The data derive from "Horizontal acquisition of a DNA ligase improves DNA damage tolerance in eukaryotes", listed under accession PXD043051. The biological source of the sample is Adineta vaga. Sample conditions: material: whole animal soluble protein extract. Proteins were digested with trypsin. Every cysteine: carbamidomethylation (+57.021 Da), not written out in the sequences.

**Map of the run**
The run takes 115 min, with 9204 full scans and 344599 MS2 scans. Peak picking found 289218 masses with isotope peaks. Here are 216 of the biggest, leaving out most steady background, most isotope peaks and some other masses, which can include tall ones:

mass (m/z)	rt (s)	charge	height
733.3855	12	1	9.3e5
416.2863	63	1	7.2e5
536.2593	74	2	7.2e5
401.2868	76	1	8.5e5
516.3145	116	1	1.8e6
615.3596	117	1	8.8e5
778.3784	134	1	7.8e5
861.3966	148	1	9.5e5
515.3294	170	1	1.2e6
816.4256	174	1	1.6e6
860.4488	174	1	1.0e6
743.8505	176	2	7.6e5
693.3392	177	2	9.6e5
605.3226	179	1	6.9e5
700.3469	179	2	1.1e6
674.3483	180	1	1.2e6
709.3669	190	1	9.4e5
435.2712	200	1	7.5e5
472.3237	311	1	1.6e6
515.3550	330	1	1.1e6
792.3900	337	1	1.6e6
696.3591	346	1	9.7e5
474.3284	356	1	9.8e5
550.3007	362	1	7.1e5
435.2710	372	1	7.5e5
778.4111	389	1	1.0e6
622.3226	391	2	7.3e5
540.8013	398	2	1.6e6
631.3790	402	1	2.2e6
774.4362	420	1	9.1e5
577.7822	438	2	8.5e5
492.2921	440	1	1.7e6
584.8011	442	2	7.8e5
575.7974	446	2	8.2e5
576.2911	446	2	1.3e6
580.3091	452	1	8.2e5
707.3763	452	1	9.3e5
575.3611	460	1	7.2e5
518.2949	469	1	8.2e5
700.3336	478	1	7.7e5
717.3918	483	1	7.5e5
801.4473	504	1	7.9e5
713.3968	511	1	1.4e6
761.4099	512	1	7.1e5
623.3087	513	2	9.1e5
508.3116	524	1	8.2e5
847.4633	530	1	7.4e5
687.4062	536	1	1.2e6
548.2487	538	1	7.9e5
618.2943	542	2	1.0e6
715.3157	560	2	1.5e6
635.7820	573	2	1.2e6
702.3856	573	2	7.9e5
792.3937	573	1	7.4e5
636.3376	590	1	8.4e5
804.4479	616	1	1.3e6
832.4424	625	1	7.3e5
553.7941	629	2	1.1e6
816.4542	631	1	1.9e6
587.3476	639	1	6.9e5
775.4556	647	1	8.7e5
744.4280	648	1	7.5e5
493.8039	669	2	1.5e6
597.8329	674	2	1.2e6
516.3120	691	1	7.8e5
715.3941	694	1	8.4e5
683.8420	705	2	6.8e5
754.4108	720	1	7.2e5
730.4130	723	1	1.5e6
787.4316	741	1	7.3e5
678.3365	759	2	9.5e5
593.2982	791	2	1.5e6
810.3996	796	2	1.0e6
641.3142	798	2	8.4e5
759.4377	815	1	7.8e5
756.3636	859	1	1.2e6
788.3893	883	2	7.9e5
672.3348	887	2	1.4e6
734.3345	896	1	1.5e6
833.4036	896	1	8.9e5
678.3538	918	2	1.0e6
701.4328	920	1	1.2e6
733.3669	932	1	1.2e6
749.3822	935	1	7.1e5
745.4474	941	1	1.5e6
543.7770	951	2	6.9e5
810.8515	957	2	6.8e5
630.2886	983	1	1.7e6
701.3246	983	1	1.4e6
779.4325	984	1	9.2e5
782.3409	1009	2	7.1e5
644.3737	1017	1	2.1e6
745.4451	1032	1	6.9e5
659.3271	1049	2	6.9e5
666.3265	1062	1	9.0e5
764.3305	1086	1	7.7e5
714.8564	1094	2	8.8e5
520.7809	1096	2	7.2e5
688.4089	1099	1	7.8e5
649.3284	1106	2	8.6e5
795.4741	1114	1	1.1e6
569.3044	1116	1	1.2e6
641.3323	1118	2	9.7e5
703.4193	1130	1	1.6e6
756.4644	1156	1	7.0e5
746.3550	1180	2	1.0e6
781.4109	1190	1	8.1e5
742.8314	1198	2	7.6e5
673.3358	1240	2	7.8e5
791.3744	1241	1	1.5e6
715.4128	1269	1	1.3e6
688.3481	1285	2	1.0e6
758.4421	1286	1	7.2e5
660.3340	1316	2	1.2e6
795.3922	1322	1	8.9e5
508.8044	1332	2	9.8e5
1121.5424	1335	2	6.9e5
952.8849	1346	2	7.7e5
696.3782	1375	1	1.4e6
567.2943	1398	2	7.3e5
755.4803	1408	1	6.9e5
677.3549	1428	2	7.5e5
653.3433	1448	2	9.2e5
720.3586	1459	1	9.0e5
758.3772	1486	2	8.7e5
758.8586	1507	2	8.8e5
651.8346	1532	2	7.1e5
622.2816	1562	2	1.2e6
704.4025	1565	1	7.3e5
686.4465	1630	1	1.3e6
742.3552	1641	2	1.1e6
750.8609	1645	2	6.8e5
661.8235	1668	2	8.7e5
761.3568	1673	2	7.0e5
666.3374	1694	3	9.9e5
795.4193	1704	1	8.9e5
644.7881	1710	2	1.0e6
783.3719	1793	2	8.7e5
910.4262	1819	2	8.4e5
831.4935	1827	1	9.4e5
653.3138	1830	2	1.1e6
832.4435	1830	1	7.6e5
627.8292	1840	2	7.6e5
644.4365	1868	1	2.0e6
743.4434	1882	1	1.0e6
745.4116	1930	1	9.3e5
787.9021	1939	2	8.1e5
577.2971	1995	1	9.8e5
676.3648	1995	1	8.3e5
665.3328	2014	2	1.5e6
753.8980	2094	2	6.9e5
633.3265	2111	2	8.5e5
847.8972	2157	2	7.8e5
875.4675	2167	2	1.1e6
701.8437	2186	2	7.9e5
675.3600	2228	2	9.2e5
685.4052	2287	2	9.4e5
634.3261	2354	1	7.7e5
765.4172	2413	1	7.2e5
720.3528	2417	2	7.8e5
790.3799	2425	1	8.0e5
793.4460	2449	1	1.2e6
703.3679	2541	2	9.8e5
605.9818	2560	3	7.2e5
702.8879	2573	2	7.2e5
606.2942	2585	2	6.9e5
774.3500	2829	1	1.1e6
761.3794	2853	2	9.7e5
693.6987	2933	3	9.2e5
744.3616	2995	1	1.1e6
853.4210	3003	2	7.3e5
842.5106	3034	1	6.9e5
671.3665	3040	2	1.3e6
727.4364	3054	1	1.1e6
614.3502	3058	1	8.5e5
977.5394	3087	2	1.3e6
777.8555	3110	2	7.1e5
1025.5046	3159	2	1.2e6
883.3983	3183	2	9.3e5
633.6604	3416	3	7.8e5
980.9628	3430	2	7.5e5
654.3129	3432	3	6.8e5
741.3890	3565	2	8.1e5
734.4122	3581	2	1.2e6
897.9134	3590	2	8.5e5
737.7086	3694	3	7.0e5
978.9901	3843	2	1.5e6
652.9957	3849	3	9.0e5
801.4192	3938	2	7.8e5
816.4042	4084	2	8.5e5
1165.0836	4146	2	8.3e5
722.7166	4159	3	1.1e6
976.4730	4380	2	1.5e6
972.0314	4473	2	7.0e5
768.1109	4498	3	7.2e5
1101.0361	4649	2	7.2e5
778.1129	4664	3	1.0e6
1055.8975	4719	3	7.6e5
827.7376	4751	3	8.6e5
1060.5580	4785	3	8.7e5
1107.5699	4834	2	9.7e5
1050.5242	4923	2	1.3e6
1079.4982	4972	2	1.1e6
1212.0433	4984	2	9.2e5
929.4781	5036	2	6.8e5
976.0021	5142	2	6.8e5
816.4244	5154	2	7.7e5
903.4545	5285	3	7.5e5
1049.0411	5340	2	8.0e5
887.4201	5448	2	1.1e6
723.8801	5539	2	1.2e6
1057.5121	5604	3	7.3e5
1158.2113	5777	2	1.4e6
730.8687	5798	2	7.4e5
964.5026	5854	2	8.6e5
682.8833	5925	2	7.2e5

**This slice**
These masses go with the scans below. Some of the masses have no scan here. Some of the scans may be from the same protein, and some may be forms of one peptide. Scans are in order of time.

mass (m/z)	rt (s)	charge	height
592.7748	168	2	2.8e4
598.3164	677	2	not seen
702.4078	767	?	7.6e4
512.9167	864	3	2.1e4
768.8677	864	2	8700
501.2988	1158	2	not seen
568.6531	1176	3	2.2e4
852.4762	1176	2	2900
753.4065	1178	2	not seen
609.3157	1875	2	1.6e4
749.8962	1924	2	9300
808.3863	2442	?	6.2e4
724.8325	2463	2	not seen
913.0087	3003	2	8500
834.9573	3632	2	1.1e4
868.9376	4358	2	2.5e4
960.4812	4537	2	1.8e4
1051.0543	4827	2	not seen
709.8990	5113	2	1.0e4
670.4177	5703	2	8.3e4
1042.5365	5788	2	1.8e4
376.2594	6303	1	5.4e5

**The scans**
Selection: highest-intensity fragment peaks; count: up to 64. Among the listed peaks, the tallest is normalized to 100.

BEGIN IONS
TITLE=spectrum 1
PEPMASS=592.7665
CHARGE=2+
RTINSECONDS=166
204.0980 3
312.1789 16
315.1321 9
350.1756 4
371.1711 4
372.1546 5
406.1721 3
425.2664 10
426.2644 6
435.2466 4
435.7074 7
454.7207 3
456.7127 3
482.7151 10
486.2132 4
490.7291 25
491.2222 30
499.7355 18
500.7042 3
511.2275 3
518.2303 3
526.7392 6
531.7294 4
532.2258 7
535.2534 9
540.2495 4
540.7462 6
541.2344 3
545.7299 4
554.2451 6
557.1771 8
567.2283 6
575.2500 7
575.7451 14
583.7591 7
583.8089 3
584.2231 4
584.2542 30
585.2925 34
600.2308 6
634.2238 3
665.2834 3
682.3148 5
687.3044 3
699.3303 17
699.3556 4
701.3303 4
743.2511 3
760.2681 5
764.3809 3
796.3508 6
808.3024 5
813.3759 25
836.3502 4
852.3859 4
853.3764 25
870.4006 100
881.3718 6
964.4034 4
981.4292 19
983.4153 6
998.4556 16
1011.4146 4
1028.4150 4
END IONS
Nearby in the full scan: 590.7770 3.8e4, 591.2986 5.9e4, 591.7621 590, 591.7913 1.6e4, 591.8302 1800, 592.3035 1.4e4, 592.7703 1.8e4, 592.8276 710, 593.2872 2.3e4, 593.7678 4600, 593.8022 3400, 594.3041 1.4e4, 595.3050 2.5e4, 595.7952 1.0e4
Annotation:
312.1789	y2+
425.2664	y3+
585.2925	y4+
699.3303	y5+
350.1756	y5++
813.3759	y6+
870.4006	y7+
435.7074	y7++
998.4556	y8+
499.7355	y8++
535.2534	y9++
315.1321	b3+
372.1546	b4+
600.2308	b6+
760.2681	b7+
682.3148	y5-NH3+
796.3508	y6-NH3+
853.3764	y7-NH3+
981.4292	y8-NH3+
491.2222	y8-NH3++
526.7392	y9-NH3++
743.2511	b7-NH3+
583.7591	p-H2O++
584.2542	p-NH3++
371.1711	int AQGN
Plausible peptides:
1. DAQGNNCLHR 99%
From: Ankyrin repeat and FYVE domain-containing protein 1 (XAT740_LOCUS16116, A0A814KZ01, Adineta ricciae)

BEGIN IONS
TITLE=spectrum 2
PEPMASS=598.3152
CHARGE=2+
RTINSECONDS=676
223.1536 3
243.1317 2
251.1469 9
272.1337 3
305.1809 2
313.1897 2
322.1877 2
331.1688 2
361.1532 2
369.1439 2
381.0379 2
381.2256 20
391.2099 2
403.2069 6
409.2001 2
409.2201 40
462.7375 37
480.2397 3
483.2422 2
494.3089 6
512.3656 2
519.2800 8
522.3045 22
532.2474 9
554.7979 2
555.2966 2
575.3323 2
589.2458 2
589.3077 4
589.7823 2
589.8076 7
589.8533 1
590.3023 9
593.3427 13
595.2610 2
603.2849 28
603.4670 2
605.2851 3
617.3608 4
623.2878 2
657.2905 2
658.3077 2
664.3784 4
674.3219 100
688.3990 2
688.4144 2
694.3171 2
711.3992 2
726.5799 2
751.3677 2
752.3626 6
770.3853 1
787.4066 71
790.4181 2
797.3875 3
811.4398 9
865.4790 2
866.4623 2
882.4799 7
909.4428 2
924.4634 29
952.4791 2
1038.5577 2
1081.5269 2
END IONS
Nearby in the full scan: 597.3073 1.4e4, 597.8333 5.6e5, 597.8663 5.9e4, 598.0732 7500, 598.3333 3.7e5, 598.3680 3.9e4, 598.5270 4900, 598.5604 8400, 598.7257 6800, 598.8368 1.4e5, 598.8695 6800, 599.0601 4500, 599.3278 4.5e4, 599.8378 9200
Annotation:
403.2069	y3+
532.2474	y4+
603.2849	y5+
674.3219	y6+
787.4066	y7+
924.4634	y8+
462.7375	y8++
519.2800	y9++
554.7979	y10++
409.2201	b4+
522.3045	b5+
593.3427	b6+
664.3784	b7+
272.1337	y2-NH3+
657.2905	y6-NH3+
770.3853	y7-NH3+
391.2099	b4-H2O+
575.3323	b6-H2O+
381.2256	a4+
494.3089	a5+
589.3077	p-H2O++
322.1877	int ALH
555.2966	y10++ M+1
Plausible peptides:
1. SALHIAAENNR 99%
From: Ankyrin repeat and FYVE domain-containing protein 1 (XAT740_LOCUS16116, A0A814KZ01, Adineta ricciae)

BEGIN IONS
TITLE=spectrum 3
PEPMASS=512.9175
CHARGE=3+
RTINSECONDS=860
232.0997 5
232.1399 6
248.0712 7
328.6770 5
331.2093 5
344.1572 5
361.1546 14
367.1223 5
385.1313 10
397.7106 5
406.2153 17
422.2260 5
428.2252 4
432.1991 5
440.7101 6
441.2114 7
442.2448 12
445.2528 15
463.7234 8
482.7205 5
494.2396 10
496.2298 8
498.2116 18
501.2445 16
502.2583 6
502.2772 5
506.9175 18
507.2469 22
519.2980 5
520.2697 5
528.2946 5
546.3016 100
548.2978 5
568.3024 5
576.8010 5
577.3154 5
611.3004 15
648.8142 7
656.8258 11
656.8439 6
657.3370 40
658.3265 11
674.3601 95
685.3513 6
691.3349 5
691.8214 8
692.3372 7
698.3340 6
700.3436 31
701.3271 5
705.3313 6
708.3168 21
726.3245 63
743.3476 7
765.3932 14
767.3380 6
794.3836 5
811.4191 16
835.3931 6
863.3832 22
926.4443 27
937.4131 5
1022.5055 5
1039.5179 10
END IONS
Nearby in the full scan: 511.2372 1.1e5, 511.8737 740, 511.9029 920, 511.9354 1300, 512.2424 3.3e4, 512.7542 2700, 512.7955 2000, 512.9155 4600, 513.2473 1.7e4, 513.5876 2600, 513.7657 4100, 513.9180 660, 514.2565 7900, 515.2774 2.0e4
Annotation:
232.1399	y2+
331.2093	y3+
445.2528	y4+
546.3016	y5+
674.3601	y6+
811.4191	y7+
406.2153	y7++
926.4443	y8+
463.7234	y8++
1039.5179	y9+
520.2697	y9++
656.8258	y11++
700.3436	y12++
385.1313	b3+
498.2116	b4+
611.3004	b5+
726.3245	b6+
863.3832	b7+
432.1991	b7++
496.2298	b8++
428.2252	y4-NH3+
528.2946	y5-H2O+
657.3370	y6-NH3+
328.6770	y6-H2O++
794.3836	y7-NH3+
1022.5055	y9-NH3+
568.3024	y10-NH3++
691.3349	y12-H2O++
691.8214	y12-NH3++
367.1223	b3-H2O+
708.3168	b6-H2O+
698.3340	a6+
835.3931	a7+
506.9175	p-H2O+++
507.2469	p-NH3+++
248.0712	int SC
344.1572	int QTN
361.1546	int SCL
494.2396	int LDHQ
Plausible peptides:
1. HSCLLDHQTNVGR 99%
From: Ankyrin repeat and FYVE domain-containing protein 1 (XAT740_LOCUS16116, A0A814KZ01, Adineta ricciae)

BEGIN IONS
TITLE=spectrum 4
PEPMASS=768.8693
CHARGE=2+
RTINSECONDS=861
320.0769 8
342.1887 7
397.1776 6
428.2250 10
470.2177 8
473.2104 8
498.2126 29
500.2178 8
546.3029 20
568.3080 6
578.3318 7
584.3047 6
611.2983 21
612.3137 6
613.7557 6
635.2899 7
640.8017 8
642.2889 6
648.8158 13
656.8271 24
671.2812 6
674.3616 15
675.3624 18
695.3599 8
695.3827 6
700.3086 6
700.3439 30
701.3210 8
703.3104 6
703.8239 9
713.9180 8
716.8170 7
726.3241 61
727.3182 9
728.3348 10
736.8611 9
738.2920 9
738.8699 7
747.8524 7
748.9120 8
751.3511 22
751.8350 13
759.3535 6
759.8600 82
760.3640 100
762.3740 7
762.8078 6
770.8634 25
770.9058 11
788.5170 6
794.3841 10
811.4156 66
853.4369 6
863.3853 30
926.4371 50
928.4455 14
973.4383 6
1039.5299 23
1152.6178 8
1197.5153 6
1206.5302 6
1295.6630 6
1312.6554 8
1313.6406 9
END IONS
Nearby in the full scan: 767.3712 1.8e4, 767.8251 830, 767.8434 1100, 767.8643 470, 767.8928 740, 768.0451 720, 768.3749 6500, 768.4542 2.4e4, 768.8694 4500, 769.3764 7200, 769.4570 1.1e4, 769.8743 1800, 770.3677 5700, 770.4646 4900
Same neutral mass as scan 3, in a different charge state and at about the same time. Recurring here: scan 3's b7+, y5+, y6+, y7+, y8+, y9+, y11++ and y12++.
Annotation:
546.3029	y5+
674.3616	y6+
811.4156	y7+
926.4371	y8+
1039.5299	y9+
1152.6178	y10+
1312.6554	y11+
656.8271	y11++
700.3439	y12++
498.2126	b4+
611.2983	b5+
726.3241	b6+
863.3853	b7+
1206.5302	b10+
428.2250	y4-NH3+
794.3841	y7-NH3+
973.4383	b8-H2O+
470.2177	a4+
759.8600	p-H2O++
760.3640	p-NH3++
Plausible peptides:
1. HSCLLDHQTNVGR 99%
From: Ankyrin repeat and FYVE domain-containing protein 1 (XAT740_LOCUS16116, A0A814KZ01, Adineta ricciae)

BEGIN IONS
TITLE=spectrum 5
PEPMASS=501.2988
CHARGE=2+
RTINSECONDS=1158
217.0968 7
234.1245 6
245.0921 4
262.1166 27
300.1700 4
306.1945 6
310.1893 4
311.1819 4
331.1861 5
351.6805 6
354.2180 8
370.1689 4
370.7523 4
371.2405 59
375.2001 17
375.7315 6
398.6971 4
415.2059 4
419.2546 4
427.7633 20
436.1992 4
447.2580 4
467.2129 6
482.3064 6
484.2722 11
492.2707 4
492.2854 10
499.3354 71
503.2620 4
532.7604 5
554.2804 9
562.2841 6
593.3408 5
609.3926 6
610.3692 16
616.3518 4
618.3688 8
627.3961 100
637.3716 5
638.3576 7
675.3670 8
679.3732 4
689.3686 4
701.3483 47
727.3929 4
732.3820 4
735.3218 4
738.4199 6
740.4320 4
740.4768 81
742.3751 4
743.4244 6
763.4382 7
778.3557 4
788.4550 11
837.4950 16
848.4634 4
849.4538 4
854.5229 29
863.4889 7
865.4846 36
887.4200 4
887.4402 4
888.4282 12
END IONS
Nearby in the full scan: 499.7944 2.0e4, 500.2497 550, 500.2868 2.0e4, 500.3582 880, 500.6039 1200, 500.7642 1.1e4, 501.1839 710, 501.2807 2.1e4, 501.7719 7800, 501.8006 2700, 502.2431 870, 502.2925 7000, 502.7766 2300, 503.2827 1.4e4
Annotation:
371.2405	y3+
499.3354	y4+
627.3961	y5+
740.4768	y6+
854.5229	y7+
427.7633	y7++
262.1166	b2+
375.2001	b3+
503.2620	b4+
354.2180	y3-NH3+
482.3064	y4-NH3+
610.3692	y5-NH3+
837.4950	y7-NH3+
419.2546	y7-NH3++
245.0921	b2-NH3+
234.1245	a2+
Plausible peptides:
1. FNLQKPVR 95%
From: Ankyrin repeat and FYVE domain-containing protein 1 (XAT740_LOCUS16116, A0A814KZ01, Adineta ricciae)

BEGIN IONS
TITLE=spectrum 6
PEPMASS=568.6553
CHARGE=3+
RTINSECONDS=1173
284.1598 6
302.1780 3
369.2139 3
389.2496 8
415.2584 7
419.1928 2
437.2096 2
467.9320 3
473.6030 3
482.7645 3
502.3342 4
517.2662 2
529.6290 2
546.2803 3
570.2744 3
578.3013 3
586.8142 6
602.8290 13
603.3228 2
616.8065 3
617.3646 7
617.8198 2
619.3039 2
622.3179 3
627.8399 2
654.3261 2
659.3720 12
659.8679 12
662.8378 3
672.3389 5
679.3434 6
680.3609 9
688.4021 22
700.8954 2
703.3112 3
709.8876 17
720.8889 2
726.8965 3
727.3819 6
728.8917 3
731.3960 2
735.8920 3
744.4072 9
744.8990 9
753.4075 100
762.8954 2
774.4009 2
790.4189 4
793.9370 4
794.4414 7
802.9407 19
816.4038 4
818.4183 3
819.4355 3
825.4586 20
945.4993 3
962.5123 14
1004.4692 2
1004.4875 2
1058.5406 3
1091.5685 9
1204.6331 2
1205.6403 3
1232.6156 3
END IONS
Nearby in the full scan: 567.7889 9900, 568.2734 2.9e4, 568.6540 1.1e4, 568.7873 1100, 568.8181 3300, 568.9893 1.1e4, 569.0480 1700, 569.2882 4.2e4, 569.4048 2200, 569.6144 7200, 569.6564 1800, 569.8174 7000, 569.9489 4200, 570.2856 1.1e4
Annotation:
389.2496	y3+
502.3342	y4+
617.3646	y5+
688.4021	y6+
825.4586	y7+
962.5123	y8+
1091.5685	y9+
546.2803	y9++
1204.6331	y10+
602.8290	y10++
659.3720	y11++
709.8876	y12++
753.4075	y13++
802.9407	y14++
945.4993	y8-NH3+
700.8954	y12-H2O++
744.4072	y13-H2O++
744.8990	y13-NH3++
793.9370	y14-H2O++
794.4414	y14-NH3++
369.2139	b4-H2O+
415.2584	int STLI
659.8679	y11++ M+1
1205.6403	y10+ M+1
Plausible peptides:
1. VVSTLIEHHADINKK 99%
From: Ankyrin repeat and FYVE domain-containing protein 1 (XAT740_LOCUS16116, A0A814KZ01, Adineta ricciae)

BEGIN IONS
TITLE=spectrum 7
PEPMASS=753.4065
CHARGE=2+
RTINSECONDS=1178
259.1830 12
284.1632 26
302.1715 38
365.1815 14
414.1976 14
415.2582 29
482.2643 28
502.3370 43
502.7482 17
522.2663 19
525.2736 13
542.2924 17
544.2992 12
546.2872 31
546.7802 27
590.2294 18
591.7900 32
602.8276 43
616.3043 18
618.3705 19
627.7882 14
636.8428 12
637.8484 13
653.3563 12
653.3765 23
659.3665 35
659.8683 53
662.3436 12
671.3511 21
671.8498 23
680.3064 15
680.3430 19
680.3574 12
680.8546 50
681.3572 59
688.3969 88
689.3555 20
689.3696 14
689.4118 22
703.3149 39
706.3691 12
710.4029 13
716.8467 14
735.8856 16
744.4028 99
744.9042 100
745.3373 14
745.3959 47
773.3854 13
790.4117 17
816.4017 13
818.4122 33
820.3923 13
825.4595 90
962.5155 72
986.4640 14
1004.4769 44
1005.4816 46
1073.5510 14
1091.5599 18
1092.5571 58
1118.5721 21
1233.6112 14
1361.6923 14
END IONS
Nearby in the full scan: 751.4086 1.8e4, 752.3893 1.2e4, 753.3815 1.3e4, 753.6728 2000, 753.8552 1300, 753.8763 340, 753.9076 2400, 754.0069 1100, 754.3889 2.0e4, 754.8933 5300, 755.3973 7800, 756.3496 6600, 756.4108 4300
Compared with scan 6, the neutral mass is about 198.15 Da lighter. Shared peaks include that scan's y4+, y6+, y7+, y8+, y9+, y9++, y10++ and y11++.
Annotation:
502.3370	y4+
688.3969	y6+
825.4595	y7+
962.5155	y8+
1091.5599	y9+
546.2872	y9++
602.8276	y10++
659.3665	y11++
302.1715	b3+
415.2582	b4+
544.2992	b5+
681.3572	b6+
818.4122	b7+
1004.4769	b9+
502.7482	b9++
616.3043	b11++
680.3574	b12++
1073.5510	y9-H2O+
284.1632	b3-H2O+
986.4640	b9-H2O+
671.3511	b12-H2O++
671.8498	b12-NH3++
744.4028	p-H2O++
744.9042	p-NH3++
414.1976	int ADIN
659.8683	y11++ M+1
1005.4816	b9+ M+1
Plausible peptides:
1. STLIEHHADINKK 99%
From: Ankyrin repeat and FYVE domain-containing protein 1 (XAT740_LOCUS16116, A0A814KZ01, Adineta ricciae)

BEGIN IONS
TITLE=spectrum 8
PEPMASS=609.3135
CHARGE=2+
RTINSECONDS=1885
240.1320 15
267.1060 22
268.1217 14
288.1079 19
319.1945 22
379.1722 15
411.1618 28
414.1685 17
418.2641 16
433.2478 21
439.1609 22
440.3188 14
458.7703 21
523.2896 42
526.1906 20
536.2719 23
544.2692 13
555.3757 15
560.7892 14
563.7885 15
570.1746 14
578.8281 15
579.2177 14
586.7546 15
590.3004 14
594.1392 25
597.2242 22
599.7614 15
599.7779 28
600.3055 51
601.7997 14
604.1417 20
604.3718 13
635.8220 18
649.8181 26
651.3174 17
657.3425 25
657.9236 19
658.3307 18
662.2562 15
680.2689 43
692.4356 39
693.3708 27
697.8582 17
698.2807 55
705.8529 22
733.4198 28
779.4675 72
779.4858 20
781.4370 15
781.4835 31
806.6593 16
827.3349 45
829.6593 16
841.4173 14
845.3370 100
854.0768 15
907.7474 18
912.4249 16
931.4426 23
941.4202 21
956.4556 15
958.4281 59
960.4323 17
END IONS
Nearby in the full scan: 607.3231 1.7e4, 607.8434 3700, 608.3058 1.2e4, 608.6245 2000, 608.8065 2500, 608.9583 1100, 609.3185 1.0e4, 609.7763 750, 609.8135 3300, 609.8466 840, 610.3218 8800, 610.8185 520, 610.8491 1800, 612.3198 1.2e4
Annotation:
692.4356	y6+
779.4675	y7+
458.7703	y8++
523.2896	y9++
439.1609	b4+
526.1906	b5+
597.2242	b6+
698.2807	b7+
845.3370	b8+
958.4281	b9+
604.3718	y5-NH3+
579.2177	b6-H2O+
680.2689	b7-H2O+
827.3349	b8-H2O+
414.1685	b8-H2O++
411.1618	a4+
600.3055	p-H2O++
433.2478	int ATFL
Plausible peptides:
1. GDEHSATFLIK 99%
From: Ankyrin repeat and FYVE domain-containing protein 1 (XAT740_LOCUS16116, A0A814KZ01, Adineta ricciae)

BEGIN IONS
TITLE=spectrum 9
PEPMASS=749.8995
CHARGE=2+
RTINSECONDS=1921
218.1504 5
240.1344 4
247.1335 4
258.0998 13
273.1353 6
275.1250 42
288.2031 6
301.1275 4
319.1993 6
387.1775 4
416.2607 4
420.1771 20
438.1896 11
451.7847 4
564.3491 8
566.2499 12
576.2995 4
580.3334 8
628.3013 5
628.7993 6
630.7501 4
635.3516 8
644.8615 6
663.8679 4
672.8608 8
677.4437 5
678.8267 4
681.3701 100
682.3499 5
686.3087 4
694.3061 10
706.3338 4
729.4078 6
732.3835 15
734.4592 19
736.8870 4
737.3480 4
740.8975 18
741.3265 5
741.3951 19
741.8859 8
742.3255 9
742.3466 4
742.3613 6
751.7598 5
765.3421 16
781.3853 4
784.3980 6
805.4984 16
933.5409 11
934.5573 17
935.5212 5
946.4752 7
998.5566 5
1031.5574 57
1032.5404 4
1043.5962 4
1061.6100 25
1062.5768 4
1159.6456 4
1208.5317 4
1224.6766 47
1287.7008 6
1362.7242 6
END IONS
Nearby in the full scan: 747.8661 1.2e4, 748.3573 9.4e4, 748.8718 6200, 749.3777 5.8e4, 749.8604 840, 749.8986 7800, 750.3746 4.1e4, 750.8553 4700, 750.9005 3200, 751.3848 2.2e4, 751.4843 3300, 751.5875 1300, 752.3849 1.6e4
Annotation:
288.2031	y2+
564.3491	y4+
677.4437	y5+
734.4592	y6+
805.4984	y7+
933.5409	y8+
1061.6100	y9+
1224.6766	y10+
681.3701	y11++
275.1250	b2+
438.1896	b3+
566.2499	b4+
694.3061	b5+
765.3421	b6+
672.8608	y11-NH3++
420.1771	b3-H2O+
247.1335	a2+
737.3480	a6+
740.8975	p-H2O++
741.3951	p-NH3++
273.1353	int HY-CO
301.1275	int HY
Plausible peptides:
1. HHYQQAGLYLIR 99%
From: Ankyrin repeat and FYVE domain-containing protein 1 (XAT740_LOCUS16116, A0A814KZ01, Adineta ricciae)

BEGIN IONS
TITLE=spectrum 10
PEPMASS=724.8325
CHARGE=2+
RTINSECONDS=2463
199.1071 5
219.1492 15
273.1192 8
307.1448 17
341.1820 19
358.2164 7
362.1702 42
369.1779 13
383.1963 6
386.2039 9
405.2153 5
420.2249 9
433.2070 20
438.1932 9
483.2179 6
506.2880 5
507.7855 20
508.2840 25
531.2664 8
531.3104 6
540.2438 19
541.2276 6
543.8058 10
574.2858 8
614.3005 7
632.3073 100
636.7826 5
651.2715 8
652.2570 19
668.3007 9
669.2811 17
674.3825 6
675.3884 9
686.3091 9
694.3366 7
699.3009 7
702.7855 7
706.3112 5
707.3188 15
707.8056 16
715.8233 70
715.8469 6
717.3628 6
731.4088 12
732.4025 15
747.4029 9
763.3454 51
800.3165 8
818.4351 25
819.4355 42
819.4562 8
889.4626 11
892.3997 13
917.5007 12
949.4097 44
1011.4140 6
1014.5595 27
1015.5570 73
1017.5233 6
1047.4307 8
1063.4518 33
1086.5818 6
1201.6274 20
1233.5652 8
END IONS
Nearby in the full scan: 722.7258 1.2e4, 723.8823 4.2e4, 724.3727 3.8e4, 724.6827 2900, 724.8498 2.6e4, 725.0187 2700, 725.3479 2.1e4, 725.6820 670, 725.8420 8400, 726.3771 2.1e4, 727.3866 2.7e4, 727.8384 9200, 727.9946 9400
Annotation:
307.1448	y2+
420.2249	y3+
632.3073	y5+
763.3454	y6+
892.3997	y7+
949.4097	y8+
1063.4518	y9+
1233.5652	y11+
273.1192	b3+
386.2039	b4+
686.3091	b7+
614.3005	y5-H2O+
369.1779	b4-NH3+
483.2179	b5-NH3+
540.2438	b6-NH3+
668.3007	b7-H2O+
669.2811	b7-NH3+
800.3165	b8-NH3+
1011.4140	b10-H2O+
715.8233	p-H2O++
Plausible peptides:
1. QSGLNGEMPDICK 99%
From: Ankyrin repeat and FYVE domain-containing protein 1 (XAT740_LOCUS16116, A0A814KZ01, Adineta ricciae)

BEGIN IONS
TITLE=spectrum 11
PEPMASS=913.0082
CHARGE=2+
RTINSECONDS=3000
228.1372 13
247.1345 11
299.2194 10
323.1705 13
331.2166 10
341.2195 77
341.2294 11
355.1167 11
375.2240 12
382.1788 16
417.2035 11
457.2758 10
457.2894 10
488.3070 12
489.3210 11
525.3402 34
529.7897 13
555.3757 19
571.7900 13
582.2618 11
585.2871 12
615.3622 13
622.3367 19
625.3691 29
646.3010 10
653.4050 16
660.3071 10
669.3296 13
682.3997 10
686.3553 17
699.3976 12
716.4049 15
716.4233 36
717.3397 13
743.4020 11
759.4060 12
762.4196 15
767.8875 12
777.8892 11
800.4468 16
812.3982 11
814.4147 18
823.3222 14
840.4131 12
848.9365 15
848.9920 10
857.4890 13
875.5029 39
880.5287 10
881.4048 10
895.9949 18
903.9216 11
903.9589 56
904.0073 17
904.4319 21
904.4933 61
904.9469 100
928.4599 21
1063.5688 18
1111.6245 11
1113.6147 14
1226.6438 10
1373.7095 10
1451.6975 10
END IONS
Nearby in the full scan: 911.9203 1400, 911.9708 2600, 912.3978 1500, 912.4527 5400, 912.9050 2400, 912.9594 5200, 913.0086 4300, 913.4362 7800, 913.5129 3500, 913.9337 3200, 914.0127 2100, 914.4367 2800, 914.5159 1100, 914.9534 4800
Annotation:
331.2166	y2+
716.4233	y6+
529.7897	y9++
622.3367	y11++
686.3553	y13++
228.1372	b2+
341.2195	b3+
525.3402	b5+
653.4050	b7+
880.5287	b9+
699.3976	y6-NH3+
814.4147	y7-NH3+
928.4599	y8-NH3+
1226.6438	y11-NH3+
904.0073	p-H2O++
904.4933	p-NH3++
Plausible peptides:
1. NLILAGANINDVTANRR 65%
2. NLLLAGANINDVTANRR 35%
The I/L forms fit the peaks equally well.
From: Ankyrin repeat and FYVE domain-containing protein 1 (XAT740_LOCUS16116, A0A814KZ01, Adineta ricciae)
Further peaks fit a co-eluting peptide: QAAEQAYGMLHHLVEK, 2+, precursor 912.96. Ions: y3+ 375.2240, y4+ 488.3070, y5+ 625.3691, y9+ 1063.5688

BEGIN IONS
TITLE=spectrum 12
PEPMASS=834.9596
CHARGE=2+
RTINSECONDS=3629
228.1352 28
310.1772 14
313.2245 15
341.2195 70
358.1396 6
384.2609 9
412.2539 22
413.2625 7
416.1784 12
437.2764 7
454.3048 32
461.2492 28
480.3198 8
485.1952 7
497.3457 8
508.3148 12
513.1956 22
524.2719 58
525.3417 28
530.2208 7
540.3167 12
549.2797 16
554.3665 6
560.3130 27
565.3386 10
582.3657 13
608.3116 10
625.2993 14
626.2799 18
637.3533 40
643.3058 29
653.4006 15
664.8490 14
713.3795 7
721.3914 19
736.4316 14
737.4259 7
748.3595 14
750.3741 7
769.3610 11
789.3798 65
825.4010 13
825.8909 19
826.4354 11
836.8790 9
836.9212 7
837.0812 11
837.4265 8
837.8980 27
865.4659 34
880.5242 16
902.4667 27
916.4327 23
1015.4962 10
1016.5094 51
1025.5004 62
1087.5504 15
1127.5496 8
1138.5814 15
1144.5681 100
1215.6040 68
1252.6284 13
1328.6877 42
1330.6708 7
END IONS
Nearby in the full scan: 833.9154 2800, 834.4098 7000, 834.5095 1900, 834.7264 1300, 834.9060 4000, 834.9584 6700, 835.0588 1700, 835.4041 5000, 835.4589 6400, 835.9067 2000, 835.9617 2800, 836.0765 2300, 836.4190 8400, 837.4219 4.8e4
Annotation:
461.2492	y4+
560.3130	y5+
789.3798	y7+
902.4667	y8+
1016.5094	y9+
1087.5504	y10+
1144.5681	y11+
1215.6040	y12+
608.3116	y12++
1328.6877	y13+
664.8490	y13++
721.3914	y14++
228.1352	b2+
341.2195	b3+
454.3048	b4+
525.3417	b5+
582.3657	b6+
653.4006	b7+
880.5242	b9+
1127.5496	y11-NH3+
437.2764	b4-NH3+
508.3148	b5-NH3+
565.3386	b6-NH3+
313.2245	a3+
497.3457	a5+
554.3665	a6+
826.4354	p-NH3++
Plausible peptides:
1. NLILAGANINDVTANR 65%
2. NLLLAGANINDVTANR 35%
The I/L forms fit the peaks equally well.
From: Ankyrin repeat and FYVE domain-containing protein 1 (XAT740_LOCUS16116, A0A814KZ01, Adineta ricciae)

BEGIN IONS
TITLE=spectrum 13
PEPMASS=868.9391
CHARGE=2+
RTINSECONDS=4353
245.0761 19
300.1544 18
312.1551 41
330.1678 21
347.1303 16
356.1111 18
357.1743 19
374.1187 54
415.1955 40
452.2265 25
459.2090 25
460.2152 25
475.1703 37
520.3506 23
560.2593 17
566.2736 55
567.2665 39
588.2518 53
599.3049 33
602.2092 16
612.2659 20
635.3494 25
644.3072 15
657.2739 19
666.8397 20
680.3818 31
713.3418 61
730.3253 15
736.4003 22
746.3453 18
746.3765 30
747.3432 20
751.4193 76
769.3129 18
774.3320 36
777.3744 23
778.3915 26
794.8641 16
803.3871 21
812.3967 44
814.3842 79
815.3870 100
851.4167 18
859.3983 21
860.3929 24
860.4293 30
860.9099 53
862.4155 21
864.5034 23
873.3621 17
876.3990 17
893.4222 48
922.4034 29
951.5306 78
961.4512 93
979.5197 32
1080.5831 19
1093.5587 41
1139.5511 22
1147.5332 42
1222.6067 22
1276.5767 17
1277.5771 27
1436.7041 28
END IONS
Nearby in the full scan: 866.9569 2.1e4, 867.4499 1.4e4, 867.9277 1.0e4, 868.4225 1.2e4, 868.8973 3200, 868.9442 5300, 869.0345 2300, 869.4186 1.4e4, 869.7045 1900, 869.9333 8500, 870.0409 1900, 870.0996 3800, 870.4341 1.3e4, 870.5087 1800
Annotation:
520.3506	y4+
680.3818	y5+
751.4193	y6+
864.5034	y7+
951.5306	y8+
1080.5831	y9+
300.1544	b3+
873.3621	b8+
Plausible peptides:
1. AIDENNESIACFLIK 90%
From: Ankyrin repeat and FYVE domain-containing protein 1 (XAT740_LOCUS16116, A0A814KZ01, Adineta ricciae)
Further peaks fit a co-eluting peptide: IWDVENGSVTFIAER, 2+, precursor 868.44. Ions: b3+ 415.1955, y5+ 635.3494, y6+ 736.4003, y9+ 979.5197, y11+ 1222.6067, y13+ 1436.7041

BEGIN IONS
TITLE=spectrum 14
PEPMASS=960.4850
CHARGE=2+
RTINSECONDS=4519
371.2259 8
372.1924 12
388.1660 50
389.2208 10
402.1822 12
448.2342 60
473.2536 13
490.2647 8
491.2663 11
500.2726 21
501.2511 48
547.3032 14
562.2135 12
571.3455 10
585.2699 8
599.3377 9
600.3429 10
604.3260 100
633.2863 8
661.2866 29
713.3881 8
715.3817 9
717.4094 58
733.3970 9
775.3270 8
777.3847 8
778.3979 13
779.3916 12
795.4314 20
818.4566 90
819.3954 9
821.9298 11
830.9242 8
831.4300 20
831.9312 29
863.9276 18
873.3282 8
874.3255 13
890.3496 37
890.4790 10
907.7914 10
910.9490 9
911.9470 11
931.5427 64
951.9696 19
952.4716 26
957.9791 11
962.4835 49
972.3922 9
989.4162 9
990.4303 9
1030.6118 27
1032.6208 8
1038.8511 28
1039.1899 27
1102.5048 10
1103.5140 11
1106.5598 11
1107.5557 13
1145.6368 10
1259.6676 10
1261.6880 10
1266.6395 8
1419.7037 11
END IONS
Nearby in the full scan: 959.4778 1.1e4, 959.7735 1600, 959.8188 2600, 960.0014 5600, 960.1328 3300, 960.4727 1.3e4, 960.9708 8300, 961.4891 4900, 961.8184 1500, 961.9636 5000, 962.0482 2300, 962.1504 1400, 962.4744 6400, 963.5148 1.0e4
Annotation:
448.2342	y4+
547.3032	y5+
604.3260	y6+
717.4094	y7+
818.4566	y8+
931.5427	y9+
1030.6118	y10+
1145.6368	y11+
1259.6676	y12+
1419.7037	y13+
830.9242	y15++
910.9490	y16++
388.1660	b3+
501.2511	b4+
661.2866	b5+
775.3270	b6+
890.3496	b7+
989.4162	b8+
1102.5048	b9+
821.9298	y15-H2O++
873.3282	b7-NH3+
972.3922	b8-NH3+
473.2536	a4+
633.2863	a5+
951.9696	p-NH3++
402.1822	int CQL
562.2135	int CQLC
952.4716	p-NH3++ M+1
1103.5140	b9+ M+1
Plausible peptides:
1. VCQLCNDVLTLGVMAAR 99%
From: Ankyrin repeat and FYVE domain-containing protein 1 (XAT740_LOCUS16116, A0A814KZ01, Adineta ricciae)
Further peaks fit a co-eluting peptide: GTVLEVNVSELGMVTQGGK, 2+, precursor 959.50. Ions: y5+ 490.2647, b5+ 500.2726, b6+ 599.3377, b7+ 713.3881, y9+ 890.4790, y11+ 1106.5598

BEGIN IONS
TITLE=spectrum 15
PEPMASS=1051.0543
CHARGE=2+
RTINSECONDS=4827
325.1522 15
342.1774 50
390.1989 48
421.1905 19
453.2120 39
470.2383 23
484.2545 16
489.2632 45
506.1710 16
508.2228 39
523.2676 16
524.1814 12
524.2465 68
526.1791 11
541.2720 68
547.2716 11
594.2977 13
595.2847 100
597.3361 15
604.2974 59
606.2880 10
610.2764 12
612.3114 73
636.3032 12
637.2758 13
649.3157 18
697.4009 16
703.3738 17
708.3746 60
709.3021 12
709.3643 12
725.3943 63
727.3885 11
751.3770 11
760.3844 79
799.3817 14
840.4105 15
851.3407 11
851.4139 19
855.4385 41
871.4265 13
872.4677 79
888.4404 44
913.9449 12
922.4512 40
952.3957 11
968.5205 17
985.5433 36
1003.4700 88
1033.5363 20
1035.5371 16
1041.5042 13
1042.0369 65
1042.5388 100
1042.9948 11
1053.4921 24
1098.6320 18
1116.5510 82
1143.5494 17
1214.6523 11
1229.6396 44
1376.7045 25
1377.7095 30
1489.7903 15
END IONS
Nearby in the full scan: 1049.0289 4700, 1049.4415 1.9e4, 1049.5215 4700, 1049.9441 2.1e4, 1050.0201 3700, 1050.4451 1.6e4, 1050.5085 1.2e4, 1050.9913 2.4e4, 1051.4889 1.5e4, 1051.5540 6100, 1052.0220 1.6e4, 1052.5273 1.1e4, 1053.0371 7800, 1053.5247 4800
Annotation:
390.1989	y3+
489.2632	y4+
604.2974	y5+
760.3844	y7+
888.4404	y8+
1003.4700	y9+
1116.5510	y10+
1229.6396	y11+
1376.7045	y12+
1489.7903	y13+
342.1774	b3+
470.2383	b4+
541.2720	b5+
612.3114	b6+
725.3943	b7+
872.4677	b8+
985.5433	b9+
1098.6320	b10+
871.4265	y8-NH3+
325.1522	b3-NH3+
453.2120	b4-NH3+
523.2676	b5-H2O+
524.2465	b5-NH3+
594.2977	b6-H2O+
595.2847	b6-NH3+
708.3746	b7-NH3+
855.4385	b8-NH3+
968.5205	b9-NH3+
697.4009	a7+
1042.0369	p-H2O++
1042.5388	p-NH3++
1377.7095	y12+ M+1
Plausible peptides:
1. QNVQAALFLLDQGVDVNEK 99%
From: Ankyrin repeat and FYVE domain-containing protein 1 (XAT740_LOCUS16116, A0A814KZ01, Adineta ricciae)
Further peaks fit a co-eluting peptide: CLFSPDMTLLATTSADGTAK, 2+, precursor 1050.51. Ions: b3+ 421.1905, b4+ 508.2228, y7+ 649.3157, b7+ 851.3407, y9+ 851.4139, y10+ 922.4512, b8+ 952.3957, y11+ 1035.5371

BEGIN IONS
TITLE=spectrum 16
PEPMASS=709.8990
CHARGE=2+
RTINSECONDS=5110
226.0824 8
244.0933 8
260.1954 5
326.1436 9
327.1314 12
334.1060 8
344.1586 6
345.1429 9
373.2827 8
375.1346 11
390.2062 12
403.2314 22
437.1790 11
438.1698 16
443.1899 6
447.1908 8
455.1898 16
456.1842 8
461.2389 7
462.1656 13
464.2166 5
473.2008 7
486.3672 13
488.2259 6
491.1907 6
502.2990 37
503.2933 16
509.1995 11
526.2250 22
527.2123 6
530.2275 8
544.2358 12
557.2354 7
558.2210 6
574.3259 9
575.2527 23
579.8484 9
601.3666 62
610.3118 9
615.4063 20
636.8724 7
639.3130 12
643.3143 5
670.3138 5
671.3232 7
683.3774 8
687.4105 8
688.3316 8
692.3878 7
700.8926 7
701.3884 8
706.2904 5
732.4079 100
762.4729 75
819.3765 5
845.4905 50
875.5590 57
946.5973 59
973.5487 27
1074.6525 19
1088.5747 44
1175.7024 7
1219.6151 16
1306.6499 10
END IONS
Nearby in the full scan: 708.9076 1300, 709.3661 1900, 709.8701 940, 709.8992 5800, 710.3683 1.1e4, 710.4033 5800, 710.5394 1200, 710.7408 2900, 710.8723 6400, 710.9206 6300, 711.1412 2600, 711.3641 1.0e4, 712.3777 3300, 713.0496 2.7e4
Annotation:
260.1954	y2+
373.2827	y3+
486.3672	y4+
615.4063	y5+
762.4729	y6+
875.5590	y7+
946.5973	y8+
1074.6525	y9+
1175.7024	y10+
244.0933	b2+
345.1429	b3+
473.2008	b4+
544.2358	b5+
579.8484	y10-NH3++
636.8724	y11-NH3++
226.0824	b2-H2O+
327.1314	b3-H2O+
455.1898	b4-H2O+
526.2250	b5-H2O+
527.2123	b5-NH3+
639.3130	b6-H2O+
700.8926	p-H2O++
701.3884	p-NH3++
326.1436	int NTQ-H2O
344.1586	int NTQ
461.2389	int AIFE
Plausible peptides:
1. ENTQAIFEIILK 99%
From: Ankyrin repeat and FYVE domain-containing protein 1 (XAT740_LOCUS16116, A0A814KZ01, Adineta ricciae)

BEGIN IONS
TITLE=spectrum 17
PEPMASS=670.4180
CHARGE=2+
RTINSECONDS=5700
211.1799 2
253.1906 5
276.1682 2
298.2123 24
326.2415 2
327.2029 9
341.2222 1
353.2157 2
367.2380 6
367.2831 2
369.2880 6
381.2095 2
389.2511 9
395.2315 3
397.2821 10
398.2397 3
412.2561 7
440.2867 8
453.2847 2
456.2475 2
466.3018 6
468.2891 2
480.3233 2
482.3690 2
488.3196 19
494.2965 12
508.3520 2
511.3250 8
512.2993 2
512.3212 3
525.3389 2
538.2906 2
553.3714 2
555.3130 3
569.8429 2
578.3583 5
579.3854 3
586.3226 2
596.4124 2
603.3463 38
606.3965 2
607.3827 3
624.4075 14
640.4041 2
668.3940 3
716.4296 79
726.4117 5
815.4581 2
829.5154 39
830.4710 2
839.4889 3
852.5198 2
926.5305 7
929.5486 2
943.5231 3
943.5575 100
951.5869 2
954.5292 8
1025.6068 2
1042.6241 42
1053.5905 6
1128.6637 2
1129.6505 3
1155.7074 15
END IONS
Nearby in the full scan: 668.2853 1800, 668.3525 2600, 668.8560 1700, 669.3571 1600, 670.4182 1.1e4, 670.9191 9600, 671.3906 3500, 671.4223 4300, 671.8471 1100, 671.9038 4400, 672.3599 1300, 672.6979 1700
Annotation:
276.1682	y2+
389.2511	y3+
488.3196	y4+
603.3463	y5+
716.4296	y6+
829.5154	y7+
943.5575	y8+
1042.6241	y9+
1155.7074	y10+
578.3583	y10++
298.2123	b3+
397.2821	b4+
511.3250	b5+
624.4075	b6+
852.5198	b8+
951.5869	b9+
586.3226	y5-NH3+
926.5305	y8-NH3+
1025.6068	y9-NH3+
569.8429	y10-NH3++
494.2965	b5-NH3+
606.3965	b6-H2O+
607.3827	b6-NH3+
369.2880	a4+
596.4124	a6+
326.2415	int LLV
327.2029	int LVN
440.2867	int LLVN
456.2475	int NILD
Plausible peptides:
1. ALLVNILDVITR 99%
From: Ankyrin repeat and FYVE domain-containing protein 1 (XAT740_LOCUS16116, A0A814KZ01, Adineta ricciae)

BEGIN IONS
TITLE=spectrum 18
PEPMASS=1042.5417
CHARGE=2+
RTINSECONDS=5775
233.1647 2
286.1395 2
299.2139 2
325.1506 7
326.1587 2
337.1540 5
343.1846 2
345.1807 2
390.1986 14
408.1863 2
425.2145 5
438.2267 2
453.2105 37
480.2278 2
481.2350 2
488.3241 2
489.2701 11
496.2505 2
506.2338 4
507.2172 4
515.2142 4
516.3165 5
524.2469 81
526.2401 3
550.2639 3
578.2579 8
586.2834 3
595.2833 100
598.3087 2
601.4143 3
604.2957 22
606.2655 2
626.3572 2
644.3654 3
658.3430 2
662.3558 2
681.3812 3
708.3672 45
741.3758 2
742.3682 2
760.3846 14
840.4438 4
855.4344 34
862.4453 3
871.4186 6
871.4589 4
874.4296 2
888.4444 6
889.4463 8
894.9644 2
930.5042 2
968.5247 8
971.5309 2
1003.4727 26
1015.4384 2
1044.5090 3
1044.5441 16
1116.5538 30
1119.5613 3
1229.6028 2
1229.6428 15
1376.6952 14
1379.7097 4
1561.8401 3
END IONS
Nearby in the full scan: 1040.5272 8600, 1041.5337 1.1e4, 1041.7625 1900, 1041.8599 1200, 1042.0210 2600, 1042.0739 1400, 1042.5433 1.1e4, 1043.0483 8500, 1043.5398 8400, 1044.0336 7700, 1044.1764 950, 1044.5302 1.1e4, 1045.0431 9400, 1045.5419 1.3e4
Against scan 15, the neutral mass is about 17.03 Da lighter. Shared peaks include scan 15's y4+, y5+, y7+, y8+, y9+, y10+, y11+ and y12+. Moved by the same mass: scan 15's b3+ to 325.1506, b4+ to 453.2105, b5+ to 524.2469, b6+ to 595.2833, b7+ to 708.3672.
Annotation:
390.1986	y3+
489.2701	y4+
604.2957	y5+
760.3846	y7+
888.4444	y8+
1003.4727	y9+
1116.5538	y10+
1229.6428	y11+
1376.6952	y12+
325.1506	b3+
453.2105	b4+
524.2469	b5+
595.2833	b6+
708.3672	b7+
855.4344	b8+
968.5247	b9+
586.2834	y5-H2O+
742.3682	y7-H2O+
871.4186	y8-NH3+
550.2639	y10-NH3++
871.4589	y16-H2O++
506.2338	b5-H2O+
507.2172	b5-NH3+
578.2579	b6-NH3+
425.2145	a4+
496.2505	a5+
Plausible peptides:
1. [-17.0265]-QNVQAALFLLDQGVDVNEK 99%
From: Ankyrin repeat and FYVE domain-containing protein 1 (XAT740_LOCUS16116, A0A814KZ01, Adineta ricciae)

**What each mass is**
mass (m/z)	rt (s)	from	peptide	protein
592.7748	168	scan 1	DAQGNNCLHR	Ankyrin repeat and FYVE domain-containing protein 1 (A0A814KZ01)
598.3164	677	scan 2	SALHIAAENNR	Ankyrin repeat and FYVE domain-containing protein 1 (A0A814KZ01)
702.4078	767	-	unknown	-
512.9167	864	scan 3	HSCLLDHQTNVGR	Ankyrin repeat and FYVE domain-containing protein 1 (A0A814KZ01)
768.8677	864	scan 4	HSCLLDHQTNVGR	Ankyrin repeat and FYVE domain-containing protein 1 (A0A814KZ01)
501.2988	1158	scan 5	FNLQKPVR	Ankyrin repeat and FYVE domain-containing protein 1 (A0A814KZ01)
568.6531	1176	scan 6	VVSTLIEHHADINKK	Ankyrin repeat and FYVE domain-containing protein 1 (A0A814KZ01)
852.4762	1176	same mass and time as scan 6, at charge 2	VVSTLIEHHADINKK	Ankyrin repeat and FYVE domain-containing protein 1 (A0A814KZ01)
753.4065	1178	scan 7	STLIEHHADINKK	Ankyrin repeat and FYVE domain-containing protein 1 (A0A814KZ01)
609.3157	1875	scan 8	GDEHSATFLIK	Ankyrin repeat and FYVE domain-containing protein 1 (A0A814KZ01)
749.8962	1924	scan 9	HHYQQAGLYLIR	Ankyrin repeat and FYVE domain-containing protein 1 (A0A814KZ01)
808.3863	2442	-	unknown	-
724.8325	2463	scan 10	QSGLNGEMPDICK	Ankyrin repeat and FYVE domain-containing protein 1 (A0A814KZ01)
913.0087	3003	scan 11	NLILAGANINDVTANRR (I or L uncertain)	Ankyrin repeat and FYVE domain-containing protein 1 (A0A814KZ01)
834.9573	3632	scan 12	NLILAGANINDVTANR (I or L uncertain)	Ankyrin repeat and FYVE domain-containing protein 1 (A0A814KZ01)
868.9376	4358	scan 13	AIDENNESIACFLIK	Ankyrin repeat and FYVE domain-containing protein 1 (A0A814KZ01)
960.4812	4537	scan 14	VCQLCNDVLTLGVMAAR	Ankyrin repeat and FYVE domain-containing protein 1 (A0A814KZ01)
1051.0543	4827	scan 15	QNVQAALFLLDQGVDVNEK	Ankyrin repeat and FYVE domain-containing protein 1 (A0A814KZ01)
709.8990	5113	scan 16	ENTQAIFEIILK	Ankyrin repeat and FYVE domain-containing protein 1 (A0A814KZ01)
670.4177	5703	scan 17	ALLVNILDVITR	Ankyrin repeat and FYVE domain-containing protein 1 (A0A814KZ01)
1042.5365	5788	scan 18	[-17.0265]-QNVQAALFLLDQGVDVNEK	Ankyrin repeat and FYVE domain-containing protein 1 (A0A814KZ01)
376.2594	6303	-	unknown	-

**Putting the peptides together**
- Scans 1, 2, 3, 4, 5, 6, 7, 8, 9, 10, 11, 12, 13, 14, 15, 16, 17 and 18: 16 peptides of Ankyrin repeat and FYVE domain-containing protein 1 (XAT740_LOCUS16116, A0A814KZ01, Adineta ricciae). These scans cover residues 321-344, 385-394, 474-485, 630-648, 728-742, 752-764, 781-795, 920-947, 1015-1026, 1085-1096 and 1143-1167 of its 1167 residues.